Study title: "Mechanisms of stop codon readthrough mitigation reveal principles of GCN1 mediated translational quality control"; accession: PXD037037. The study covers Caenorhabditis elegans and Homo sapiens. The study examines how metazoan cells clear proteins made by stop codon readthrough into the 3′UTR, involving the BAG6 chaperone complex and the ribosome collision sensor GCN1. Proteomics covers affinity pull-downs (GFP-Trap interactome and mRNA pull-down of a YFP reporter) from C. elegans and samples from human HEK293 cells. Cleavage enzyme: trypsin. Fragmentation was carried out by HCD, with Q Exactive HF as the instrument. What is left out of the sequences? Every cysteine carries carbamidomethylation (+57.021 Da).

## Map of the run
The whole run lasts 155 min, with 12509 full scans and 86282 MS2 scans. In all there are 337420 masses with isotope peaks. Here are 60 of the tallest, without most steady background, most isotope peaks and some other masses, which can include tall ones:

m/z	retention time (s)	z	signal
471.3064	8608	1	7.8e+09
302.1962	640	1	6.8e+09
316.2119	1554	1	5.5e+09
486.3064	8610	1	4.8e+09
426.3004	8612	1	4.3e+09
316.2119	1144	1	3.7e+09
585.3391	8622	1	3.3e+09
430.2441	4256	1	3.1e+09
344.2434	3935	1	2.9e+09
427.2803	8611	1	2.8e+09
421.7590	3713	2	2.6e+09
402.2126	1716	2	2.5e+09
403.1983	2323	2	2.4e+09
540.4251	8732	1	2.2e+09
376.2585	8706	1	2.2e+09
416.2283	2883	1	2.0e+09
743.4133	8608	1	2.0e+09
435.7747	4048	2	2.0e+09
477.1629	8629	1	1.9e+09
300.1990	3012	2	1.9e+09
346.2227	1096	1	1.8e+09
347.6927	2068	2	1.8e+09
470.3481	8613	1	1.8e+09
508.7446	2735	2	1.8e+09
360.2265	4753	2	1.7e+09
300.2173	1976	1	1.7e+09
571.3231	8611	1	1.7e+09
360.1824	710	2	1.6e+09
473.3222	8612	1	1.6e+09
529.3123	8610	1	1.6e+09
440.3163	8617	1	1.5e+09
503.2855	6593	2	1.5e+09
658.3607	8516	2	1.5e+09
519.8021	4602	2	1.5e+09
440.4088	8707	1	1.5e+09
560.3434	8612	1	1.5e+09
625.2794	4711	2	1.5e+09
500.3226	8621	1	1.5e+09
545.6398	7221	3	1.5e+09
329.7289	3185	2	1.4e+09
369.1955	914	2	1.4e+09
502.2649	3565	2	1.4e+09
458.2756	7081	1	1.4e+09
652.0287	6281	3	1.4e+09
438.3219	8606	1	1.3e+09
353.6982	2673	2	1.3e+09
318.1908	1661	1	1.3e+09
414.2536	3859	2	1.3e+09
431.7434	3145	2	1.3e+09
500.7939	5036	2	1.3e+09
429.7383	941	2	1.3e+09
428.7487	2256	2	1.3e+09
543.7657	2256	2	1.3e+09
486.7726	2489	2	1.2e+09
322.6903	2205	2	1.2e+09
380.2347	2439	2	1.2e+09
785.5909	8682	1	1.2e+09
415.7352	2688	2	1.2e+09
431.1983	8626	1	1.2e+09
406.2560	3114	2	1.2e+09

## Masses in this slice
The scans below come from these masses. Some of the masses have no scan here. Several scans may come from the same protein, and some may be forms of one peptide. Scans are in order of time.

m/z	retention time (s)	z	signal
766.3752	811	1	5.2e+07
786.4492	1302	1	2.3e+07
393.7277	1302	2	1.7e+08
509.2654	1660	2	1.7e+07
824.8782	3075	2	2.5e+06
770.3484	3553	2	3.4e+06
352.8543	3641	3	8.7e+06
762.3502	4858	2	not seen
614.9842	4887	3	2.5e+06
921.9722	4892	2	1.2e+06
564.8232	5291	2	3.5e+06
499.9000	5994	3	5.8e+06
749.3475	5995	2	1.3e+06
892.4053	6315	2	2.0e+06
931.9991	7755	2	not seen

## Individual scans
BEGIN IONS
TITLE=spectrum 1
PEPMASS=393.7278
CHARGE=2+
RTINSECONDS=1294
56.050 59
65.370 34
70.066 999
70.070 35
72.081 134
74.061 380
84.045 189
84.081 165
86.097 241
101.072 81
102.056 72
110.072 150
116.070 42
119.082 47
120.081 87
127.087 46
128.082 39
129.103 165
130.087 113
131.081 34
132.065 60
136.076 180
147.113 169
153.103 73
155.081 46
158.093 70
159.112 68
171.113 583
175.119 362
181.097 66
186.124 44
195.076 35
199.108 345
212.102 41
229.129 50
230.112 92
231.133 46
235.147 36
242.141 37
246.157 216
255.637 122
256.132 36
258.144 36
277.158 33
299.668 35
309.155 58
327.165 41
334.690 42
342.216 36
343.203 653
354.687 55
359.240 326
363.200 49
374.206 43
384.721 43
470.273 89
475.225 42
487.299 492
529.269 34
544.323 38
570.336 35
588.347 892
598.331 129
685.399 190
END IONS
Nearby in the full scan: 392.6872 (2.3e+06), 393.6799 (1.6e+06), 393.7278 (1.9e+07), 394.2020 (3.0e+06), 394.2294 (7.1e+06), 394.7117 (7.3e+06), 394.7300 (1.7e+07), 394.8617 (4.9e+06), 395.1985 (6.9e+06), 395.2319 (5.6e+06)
Interpreted peaks: y1 = 175.119 | y2 = 246.157 | y3 = 359.240 | y4 = 487.299 | y5 = 588.347 | y6 = 685.399 | y6(2+) = 343.203 | b2 = 199.108 | y1-17 = 158.093 | y2-17 = 229.129 | y3-17 = 342.216 | y4-17 = 470.273 | y5-18 = 570.336 | y6-17(2+) = 334.690 | b2-18 = 181.097 | a1 = 74.061 | a2 = 171.113 | precursor-18(2+) = 384.721 | int TQ-18 = 212.102 | int TQ = 230.112 | int PTQ-18 = 309.155 | int PTQ = 327.165 | Imm-P = 70.066 | Imm-Q-17 = 84.045 | Imm-L/I = 86.097 | Imm-Q = 101.072
Call: TPTQLAR
Confidence: very strong, 99%
Other possibilities: none
Protein: Vacuolar H ATPase (vha-20, Q9XTY9)

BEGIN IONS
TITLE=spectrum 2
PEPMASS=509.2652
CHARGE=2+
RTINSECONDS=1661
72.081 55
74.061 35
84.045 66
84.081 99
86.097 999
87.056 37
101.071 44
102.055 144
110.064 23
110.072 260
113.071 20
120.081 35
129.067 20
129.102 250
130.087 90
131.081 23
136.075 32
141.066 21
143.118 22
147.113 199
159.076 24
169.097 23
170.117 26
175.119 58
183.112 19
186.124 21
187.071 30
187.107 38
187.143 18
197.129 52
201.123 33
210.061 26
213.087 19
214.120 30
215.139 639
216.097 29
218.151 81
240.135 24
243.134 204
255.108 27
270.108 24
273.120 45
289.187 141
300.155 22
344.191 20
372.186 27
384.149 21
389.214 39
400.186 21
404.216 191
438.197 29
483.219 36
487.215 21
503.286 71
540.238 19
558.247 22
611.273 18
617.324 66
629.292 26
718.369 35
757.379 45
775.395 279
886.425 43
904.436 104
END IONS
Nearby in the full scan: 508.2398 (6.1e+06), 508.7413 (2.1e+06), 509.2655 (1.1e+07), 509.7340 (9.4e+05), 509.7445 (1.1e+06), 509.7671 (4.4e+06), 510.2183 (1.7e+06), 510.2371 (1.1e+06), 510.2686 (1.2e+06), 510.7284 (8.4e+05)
Interpreted peaks: y1 = 147.113 | y2 = 218.151 | y3 = 289.187 | y4 = 404.216 | y5 = 503.286 | y6 = 617.324 | y7 = 718.369 | y8 = 775.395 | y9 = 904.436 | b2 = 243.134 | b3 = 300.155 | y1-18 = 129.102 | y1-17 = 130.087 | y2-17 = 201.123 | y8-18 = 757.379 | y9-18 = 886.425 | a2 = 215.139 | int GT-28 = 131.081 | int GT-18 = 141.066 | int GT = 159.076 | int NV-28 = 186.124 | int EG = 187.071 | int NV = 214.120 | int TN = 216.097 | int GTN-18 = 255.108 | int GTN = 273.120 | int GTNV = 372.186 | int NVDA = 400.186 | Imm-V = 72.081 | Imm-T = 74.061 | Imm-E-18 = 84.045 | Imm-K-17 = 84.081 | Imm-L/I = 86.097 | Imm-N = 87.056 | Imm-E = 102.055
Call: LEGTNVDAAK
Confidence: very strong, 99%
Other possibilities: none
Protein: Succinate--CoA ligase [GDP-forming] subunit beta, mitochondrial (sucg-1, P53589)

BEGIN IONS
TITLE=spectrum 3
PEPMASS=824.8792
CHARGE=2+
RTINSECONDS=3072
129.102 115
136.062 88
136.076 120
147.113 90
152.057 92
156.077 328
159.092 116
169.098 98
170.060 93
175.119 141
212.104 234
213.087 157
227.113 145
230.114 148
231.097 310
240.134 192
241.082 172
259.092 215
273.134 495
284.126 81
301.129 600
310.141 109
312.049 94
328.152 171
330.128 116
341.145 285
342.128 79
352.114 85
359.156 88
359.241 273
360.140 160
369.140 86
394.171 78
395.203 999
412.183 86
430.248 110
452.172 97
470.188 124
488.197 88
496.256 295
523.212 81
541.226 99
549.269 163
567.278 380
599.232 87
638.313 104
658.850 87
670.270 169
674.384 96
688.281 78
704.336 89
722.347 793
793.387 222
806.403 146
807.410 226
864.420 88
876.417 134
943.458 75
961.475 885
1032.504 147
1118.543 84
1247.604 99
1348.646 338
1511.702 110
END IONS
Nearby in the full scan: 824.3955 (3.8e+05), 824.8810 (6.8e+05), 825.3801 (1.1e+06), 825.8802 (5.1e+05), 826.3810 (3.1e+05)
Interpreted peaks: y1 = 156.077 | y2 = 227.113 | y4 = 395.203 | y5 = 496.256 | y7 = 722.347 | y8 = 793.387 | y9 = 864.420 | y10 = 961.475 | y11 = 1032.504 | b3 = 230.114 | b4 = 359.156 | b5 = 488.197 | b7 = 688.281 | y7-18 = 704.336 | y10-18 = 943.458 | b3-18 = 212.104 | b4-18 = 341.145 | b5-18 = 470.188 | b6-18 = 599.232 | b7-18 = 670.270 | int AP = 169.098 | int TE-18 = 213.087 | int TE = 231.097 | int APA = 240.134 | int EE-18 = 241.082 | int EE = 259.092 | int PET-18 = 310.141 | int PET = 328.152 | int EEA = 330.128 | int TEE-18 = 342.128 | int TEE = 360.140 | int PAAPET = 567.278
Call: GATEEEAPAAPETPAAH
Confidence: very strong, 99%
Other possibilities: none
Protein: Mitochondrial Ribosomal Protein, Small (mrps-28, Q9XWP0)

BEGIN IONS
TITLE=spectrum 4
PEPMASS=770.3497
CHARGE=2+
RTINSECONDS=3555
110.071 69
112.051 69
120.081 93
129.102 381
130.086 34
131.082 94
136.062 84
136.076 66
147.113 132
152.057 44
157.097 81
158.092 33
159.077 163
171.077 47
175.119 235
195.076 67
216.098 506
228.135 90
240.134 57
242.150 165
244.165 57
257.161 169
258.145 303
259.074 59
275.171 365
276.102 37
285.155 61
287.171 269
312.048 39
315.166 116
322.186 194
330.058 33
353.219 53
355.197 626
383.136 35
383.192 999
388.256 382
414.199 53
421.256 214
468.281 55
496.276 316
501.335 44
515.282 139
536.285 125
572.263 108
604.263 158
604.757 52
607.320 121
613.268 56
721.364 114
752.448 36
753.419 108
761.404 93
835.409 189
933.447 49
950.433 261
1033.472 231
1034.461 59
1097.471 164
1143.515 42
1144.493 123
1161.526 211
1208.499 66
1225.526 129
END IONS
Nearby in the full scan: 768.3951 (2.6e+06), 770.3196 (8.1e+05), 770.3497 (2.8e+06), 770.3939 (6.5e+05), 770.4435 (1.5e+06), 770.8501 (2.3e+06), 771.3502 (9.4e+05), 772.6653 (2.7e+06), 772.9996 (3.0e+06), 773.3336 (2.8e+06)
Interpreted peaks: y1 = 175.119 | y2 = 322.186 | y3 = 421.256 | y4 = 536.285 | y5 = 607.320 | y6 = 721.364 | y7 = 835.409 | y8 = 950.433 | y9 = 1097.471 | y10 = 1225.526 | y10(2+) = 613.268 | b2 = 159.077 | b3 = 216.098 | b4 = 315.166 | y1-17 = 158.092 | y9-64 = 1033.472 | y10-64 = 1161.526 | y10-17 = 1208.499 | y10-18(2+) = 604.263 | y10-17(2+) = 604.757 | a2 = 131.082 | a4 = 287.171 | int AGV = 228.135 | int GVQ = 285.155 | Imm-F = 120.081
Call: SAGVQM[+15.9949]DNNADVFR
Confidence: very strong, 99%
Other possibilities: none
Protein: Vacuolar H ATPase (vha-20, Q9XTY9)

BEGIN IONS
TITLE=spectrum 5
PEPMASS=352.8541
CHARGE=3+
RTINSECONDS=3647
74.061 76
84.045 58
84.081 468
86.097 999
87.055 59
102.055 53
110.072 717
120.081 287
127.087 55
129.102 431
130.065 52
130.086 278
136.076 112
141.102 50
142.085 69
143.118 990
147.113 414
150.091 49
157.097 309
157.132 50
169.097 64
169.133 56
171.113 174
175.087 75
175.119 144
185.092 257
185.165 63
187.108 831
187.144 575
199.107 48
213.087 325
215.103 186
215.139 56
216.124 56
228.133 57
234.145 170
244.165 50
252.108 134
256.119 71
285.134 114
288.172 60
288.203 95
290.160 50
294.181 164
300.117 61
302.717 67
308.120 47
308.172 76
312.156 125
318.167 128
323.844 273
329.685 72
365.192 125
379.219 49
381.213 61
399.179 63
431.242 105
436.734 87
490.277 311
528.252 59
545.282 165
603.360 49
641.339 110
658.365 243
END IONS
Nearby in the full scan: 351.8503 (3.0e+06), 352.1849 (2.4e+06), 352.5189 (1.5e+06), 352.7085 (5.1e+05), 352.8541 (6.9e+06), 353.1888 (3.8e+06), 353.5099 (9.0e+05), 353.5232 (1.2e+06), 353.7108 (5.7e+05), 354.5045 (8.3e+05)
Interpreted peaks: y1 = 147.113 | y1(2+) = 74.061 | y2 = 294.181 | y3 = 431.242 | y3(2+) = 216.124 | y4 = 545.282 | y5 = 658.365 | y5(2+) = 329.685 | y6(2+) = 379.219 | y7(2+) = 436.734 | y8(3+) = 323.844 | b2 = 185.092 | b3 = 300.117 | y1-18 = 129.102 | y1-17 = 130.086 | y4-17 = 528.252 | y5-17 = 641.339 | a2 = 157.097 | int PDV = 312.156 | int LNH = 365.192 | int NHF = 399.179 | Imm-K-17 = 84.081 | Imm-L/I = 86.097 | Imm-N = 87.055 | Imm-H = 110.072 | Imm-F = 120.081
Call: SPDVLNHFK
Confidence: very strong, 99%
Other possibilities: none
Protein: AP-1 complex subunit gamma (apg-1, Q8WQB3)

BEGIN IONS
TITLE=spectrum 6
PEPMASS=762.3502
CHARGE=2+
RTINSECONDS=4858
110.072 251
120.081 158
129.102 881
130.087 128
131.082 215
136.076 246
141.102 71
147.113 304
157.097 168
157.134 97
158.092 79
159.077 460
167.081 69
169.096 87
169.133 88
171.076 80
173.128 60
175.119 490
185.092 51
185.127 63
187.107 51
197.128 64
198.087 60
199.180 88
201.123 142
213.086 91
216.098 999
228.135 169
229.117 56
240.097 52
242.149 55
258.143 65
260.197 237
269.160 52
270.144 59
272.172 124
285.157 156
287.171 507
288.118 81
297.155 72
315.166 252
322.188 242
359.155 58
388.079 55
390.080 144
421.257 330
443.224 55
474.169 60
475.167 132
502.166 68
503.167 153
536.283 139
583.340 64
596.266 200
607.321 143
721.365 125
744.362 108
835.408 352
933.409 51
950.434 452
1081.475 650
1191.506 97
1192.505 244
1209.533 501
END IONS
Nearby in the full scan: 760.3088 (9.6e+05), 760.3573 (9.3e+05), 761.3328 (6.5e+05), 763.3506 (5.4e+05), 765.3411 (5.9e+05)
Compared with scan 4, this peptide measures about 16.00 Da lighter. The peaks in common include that scan's y1, y2, y3, y4, y5, y6, y7 and y8. Moved by the same mass: scan 4's y9 to 1081.475, y10 to 1209.533.
Interpreted peaks: y1 = 175.119 | y2 = 322.188 | y3 = 421.257 | y4 = 536.283 | y5 = 607.321 | y6 = 721.365 | y7 = 835.408 | y8 = 950.434 | y9 = 1081.475 | y10 = 1209.533 | b2 = 159.077 | b3 = 216.098 | b4 = 315.166 | b5 = 443.224 | y1-17 = 158.092 | y8-17 = 933.409 | y10-17 = 1192.505 | y10-18(2+) = 596.266 | b3-18 = 198.087 | b4-18 = 297.155 | a2 = 131.082 | a4 = 287.171 | int GV-28 = 129.102 | int GV = 157.097 | int VQ = 228.135 | int GVQ = 285.157 | Imm-F = 120.081
Call: SAGVQMDNNADVFR
Confidence: very strong, 99%
Other possibilities: none
Protein: Vacuolar H ATPase (vha-20, Q9XTY9)

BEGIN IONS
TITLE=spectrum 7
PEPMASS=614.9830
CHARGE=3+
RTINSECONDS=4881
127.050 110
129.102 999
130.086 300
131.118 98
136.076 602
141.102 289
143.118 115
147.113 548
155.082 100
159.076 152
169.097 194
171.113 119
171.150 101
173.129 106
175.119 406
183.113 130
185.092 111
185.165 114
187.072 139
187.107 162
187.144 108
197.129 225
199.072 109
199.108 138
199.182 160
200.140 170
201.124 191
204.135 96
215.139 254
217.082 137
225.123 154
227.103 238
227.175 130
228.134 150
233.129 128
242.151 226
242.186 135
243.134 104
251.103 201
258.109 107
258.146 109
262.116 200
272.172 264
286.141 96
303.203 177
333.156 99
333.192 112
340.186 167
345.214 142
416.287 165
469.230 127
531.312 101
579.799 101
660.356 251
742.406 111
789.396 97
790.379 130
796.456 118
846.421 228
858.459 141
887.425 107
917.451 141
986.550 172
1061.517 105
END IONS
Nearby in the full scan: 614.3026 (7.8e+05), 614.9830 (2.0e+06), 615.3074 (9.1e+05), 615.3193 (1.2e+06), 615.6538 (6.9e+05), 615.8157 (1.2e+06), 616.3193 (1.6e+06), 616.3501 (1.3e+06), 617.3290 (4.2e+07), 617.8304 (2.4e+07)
Interpreted peaks: y1 = 147.113 | y3 = 303.203 | y4 = 416.287 | y5 = 531.312 | y6 = 660.356 | y7 = 789.396 | y8 = 846.421 | y9 = 917.451 | b2 = 242.186 | y1-18 = 129.102 | y1-17 = 130.086 | b15-18(2+) = 790.379
Call: LKPELESEAGEEDLGVK
Confidence: very strong, 99%
Other possibilities: none
Protein: Glutaredoxin domain-containing protein (CELE_F47B8.3, Q20519)

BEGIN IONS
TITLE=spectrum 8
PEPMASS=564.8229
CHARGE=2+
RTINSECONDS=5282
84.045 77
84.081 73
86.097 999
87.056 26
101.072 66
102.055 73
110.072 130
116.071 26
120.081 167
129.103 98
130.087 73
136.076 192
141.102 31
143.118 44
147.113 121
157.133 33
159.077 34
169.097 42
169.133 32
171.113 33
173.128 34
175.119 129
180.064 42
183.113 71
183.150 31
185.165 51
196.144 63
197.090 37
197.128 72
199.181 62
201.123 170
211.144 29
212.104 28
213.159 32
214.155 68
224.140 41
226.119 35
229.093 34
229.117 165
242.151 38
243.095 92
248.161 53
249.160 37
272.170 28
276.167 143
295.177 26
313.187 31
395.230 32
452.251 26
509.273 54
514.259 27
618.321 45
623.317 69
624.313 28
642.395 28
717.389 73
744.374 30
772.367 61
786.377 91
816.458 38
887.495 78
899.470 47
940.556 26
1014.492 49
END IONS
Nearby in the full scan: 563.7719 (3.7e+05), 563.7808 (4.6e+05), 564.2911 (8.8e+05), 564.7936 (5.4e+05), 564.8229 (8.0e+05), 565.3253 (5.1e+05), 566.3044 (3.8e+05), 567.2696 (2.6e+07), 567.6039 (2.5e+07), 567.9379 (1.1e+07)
Interpreted peaks: y1 = 175.119 | y2 = 272.170 | y6 = 642.395 | y10 = 940.556 | y6-17(2+) = 313.187 | int GAL = 242.151 | Imm-L/I = 86.097
Call: STGGALSLVAPR
Confidence: weak, 55%
Other possibilities: KPSVGSPSLTR (very weak, 15%)
The evidence is split between these peptides.
Protein: Major facilitator superfamily (MFS) profile domain-containing protein (CELE_T25D3.4, Q965I9), if the peptide is right

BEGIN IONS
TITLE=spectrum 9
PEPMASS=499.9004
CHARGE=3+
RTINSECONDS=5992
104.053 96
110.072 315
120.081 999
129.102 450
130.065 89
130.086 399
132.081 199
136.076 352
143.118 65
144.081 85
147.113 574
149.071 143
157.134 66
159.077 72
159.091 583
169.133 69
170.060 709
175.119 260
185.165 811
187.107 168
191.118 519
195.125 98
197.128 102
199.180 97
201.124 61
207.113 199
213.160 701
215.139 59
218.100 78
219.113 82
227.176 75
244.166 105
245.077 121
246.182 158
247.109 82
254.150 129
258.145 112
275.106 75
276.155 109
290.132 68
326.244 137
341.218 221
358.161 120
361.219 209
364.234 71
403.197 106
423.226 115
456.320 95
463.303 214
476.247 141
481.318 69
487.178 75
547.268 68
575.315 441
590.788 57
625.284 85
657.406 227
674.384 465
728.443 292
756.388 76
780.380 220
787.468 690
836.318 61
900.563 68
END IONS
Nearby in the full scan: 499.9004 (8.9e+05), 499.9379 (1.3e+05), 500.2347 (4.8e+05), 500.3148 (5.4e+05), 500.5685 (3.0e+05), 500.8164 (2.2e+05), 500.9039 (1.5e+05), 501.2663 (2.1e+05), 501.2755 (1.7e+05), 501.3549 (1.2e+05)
Interpreted peaks: y1 = 147.113 | y2 = 246.182 | y9(2+) = 547.268 | y10(2+) = 590.788 | y1-18 = 129.102 | y1-17 = 130.086 | a2 = 290.132 | Imm-M = 104.053 | Imm-H = 110.072 | Imm-F = 120.081 | Imm-Y = 136.076 | Imm-W = 159.091
Call: WMSFGDHEYVVK
Confidence: strong, 90%
Other possibilities: none
Protein: Succinate--CoA ligase [GDP-forming] subunit beta, mitochondrial (sucg-1, P53589)

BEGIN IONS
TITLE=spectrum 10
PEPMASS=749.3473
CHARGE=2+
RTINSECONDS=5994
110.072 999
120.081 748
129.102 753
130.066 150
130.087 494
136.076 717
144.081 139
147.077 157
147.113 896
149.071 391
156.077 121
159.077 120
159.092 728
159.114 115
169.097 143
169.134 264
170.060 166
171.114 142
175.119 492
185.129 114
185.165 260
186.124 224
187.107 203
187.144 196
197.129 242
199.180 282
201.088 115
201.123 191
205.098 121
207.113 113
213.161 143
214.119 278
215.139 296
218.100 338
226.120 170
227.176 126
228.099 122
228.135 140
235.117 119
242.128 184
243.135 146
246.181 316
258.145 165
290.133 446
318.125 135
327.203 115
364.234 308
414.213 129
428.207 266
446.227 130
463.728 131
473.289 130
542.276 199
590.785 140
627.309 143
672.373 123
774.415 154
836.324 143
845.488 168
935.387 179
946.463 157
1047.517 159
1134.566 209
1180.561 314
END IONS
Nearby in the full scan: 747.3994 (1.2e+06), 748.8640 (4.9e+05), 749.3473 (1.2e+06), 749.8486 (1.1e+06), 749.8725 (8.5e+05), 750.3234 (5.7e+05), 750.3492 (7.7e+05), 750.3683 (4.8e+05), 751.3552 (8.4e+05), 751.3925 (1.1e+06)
Same neutral mass as scan 9, in a different charge state and at about the same time. The peaks in common include scan 9's y1, y2 and y10(2+).
Interpreted peaks: y1 = 147.113 | y2 = 246.181 | y6 = 774.415 | y8 = 946.463 | y10 = 1180.561 | y10(2+) = 590.785 | b2 = 318.125 | y1-18 = 129.102 | y1-17 = 130.087 | a2 = 290.133 | Imm-H = 110.072 | Imm-F = 120.081 | Imm-Y = 136.076 | Imm-W = 159.092
Call: WMSFGDHEYVVK
Confidence: strong, 90%
Other possibilities: none
Protein: Succinate--CoA ligase [GDP-forming] subunit beta, mitochondrial (sucg-1, P53589)

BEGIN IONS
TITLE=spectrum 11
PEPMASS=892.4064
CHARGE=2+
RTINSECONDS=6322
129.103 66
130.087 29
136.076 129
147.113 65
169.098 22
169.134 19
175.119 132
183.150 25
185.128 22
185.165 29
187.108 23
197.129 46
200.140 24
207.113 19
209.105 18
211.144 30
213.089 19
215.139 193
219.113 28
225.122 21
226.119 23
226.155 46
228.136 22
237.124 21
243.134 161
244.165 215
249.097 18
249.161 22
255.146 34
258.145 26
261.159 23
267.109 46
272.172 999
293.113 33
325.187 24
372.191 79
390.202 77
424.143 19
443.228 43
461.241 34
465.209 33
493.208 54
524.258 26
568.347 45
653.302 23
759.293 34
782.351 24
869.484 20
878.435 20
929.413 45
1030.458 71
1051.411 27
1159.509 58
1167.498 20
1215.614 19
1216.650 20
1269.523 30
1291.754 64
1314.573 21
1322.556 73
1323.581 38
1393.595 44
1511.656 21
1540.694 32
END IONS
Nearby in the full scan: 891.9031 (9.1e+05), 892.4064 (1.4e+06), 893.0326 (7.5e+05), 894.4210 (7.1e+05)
Interpreted peaks: y1 = 175.119 | y2 = 272.172 | y4 = 524.258 | y5 = 653.302 | y6 = 782.351 | y7 = 929.413 | y7(2+) = 465.209 | y8 = 1030.458 | y9 = 1159.509 | y10 = 1322.556 | y11 = 1393.595 | b2 = 243.134 | b3 = 390.202 | b4 = 461.241 | y2-17 = 255.146 | b2-18 = 225.122 | b3-18 = 372.191 | b4-18 = 443.228 | a2 = 215.139 | int DP = 213.089 | int FA = 219.113 | int EH-18 = 249.097 | int IF = 261.159 | int EH = 267.109 | int YE = 293.113 | Imm-Y = 136.076
Call: EIFAYETFEEHDPR with an M+1 precursor
Confidence: very strong, 99%
Other possibilities: none
Protein: Succinate--CoA ligase [GDP-forming] subunit beta, mitochondrial (sucg-1, P53589)

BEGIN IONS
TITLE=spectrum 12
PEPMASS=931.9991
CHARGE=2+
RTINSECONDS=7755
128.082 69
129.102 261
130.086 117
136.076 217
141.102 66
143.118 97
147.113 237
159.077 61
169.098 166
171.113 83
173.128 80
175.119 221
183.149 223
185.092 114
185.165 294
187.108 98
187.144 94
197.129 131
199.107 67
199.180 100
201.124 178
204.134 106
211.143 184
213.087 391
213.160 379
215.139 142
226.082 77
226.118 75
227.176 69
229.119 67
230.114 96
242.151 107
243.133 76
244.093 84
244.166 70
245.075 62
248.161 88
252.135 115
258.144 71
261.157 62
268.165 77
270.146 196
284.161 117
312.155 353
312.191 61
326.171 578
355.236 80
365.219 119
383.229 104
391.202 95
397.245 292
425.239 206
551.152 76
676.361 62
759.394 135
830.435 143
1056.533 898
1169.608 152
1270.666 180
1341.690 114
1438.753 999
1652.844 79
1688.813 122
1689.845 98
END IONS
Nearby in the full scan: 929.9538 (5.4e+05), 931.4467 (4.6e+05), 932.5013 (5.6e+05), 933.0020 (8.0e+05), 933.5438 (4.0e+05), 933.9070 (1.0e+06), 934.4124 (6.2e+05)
Interpreted peaks: y1 = 175.119 | y7 = 759.394 | y8 = 830.435 | y10 = 1056.533 | y11 = 1169.608 | y12 = 1270.666 | y13 = 1341.690 | y14 = 1438.753 | y16 = 1652.844 | b2 = 211.143 | b3 = 326.171 | b4 = 425.239 | b7-18 = 676.361 | a2 = 183.149 | a4 = 397.245 | int PAT-18 = 252.135 | int VPA = 268.165 | int PAT = 270.146 | int PDV = 312.155 | int TLP = 312.191 | int PATL = 383.229
Call: LPDVPATLPEAPSGELTR
Confidence: very strong, 99%
Other possibilities: none
Protein: Charged multivesicular body protein 4b (CELE_R12C12.5, Q21959)

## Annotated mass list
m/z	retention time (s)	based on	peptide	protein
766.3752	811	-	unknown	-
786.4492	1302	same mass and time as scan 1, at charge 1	TPTQLAR	vha-20
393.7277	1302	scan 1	TPTQLAR	vha-20
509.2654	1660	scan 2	LEGTNVDAAK	sucg-1
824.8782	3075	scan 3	GATEEEAPAAPETPAAH	mrps-28
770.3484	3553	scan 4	SAGVQM[+15.9949]DNNADVFR	vha-20
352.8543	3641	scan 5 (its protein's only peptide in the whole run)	SPDVLNHFK	apg-1 (rests on one peptide)
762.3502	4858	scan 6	SAGVQMDNNADVFR	vha-20
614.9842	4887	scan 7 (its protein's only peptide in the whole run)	LKPELESEAGEEDLGVK	Glutaredoxin domain-containing protein (Q20519) (rests on one peptide)
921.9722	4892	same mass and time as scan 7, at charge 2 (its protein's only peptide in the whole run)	LKPELESEAGEEDLGVK	Glutaredoxin domain-containing protein (Q20519) (rests on one peptide)
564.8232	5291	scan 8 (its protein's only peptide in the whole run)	STGGALSLVAPR (uncertain)	Major facilitator superfamily (MFS) profile domain-containing protein (Q965I9), if the peptide is right (rests on one peptide)
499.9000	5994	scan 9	WMSFGDHEYVVK	sucg-1
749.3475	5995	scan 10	WMSFGDHEYVVK	sucg-1
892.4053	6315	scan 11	EIFAYETFEEHDPR with an M+1 precursor	sucg-1
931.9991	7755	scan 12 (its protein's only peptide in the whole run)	LPDVPATLPEAPSGELTR	Charged multivesicular body protein 4b (Q21959) (rests on one peptide)

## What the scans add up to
- Scans 1, 4 and 6: 2 peptides of Vacuolar H ATPase (vha-20, Q9XTY9). These scans cover residues 167-180 and 258-264 of its 324 residues.
- Scans 2, 9, 10 and 11: 3 peptides of Succinate--CoA ligase [GDP-forming] subunit beta, mitochondrial (sucg-1, P53589). These scans cover residues 54-65, 256-269 and 377-386 of its 415 residues.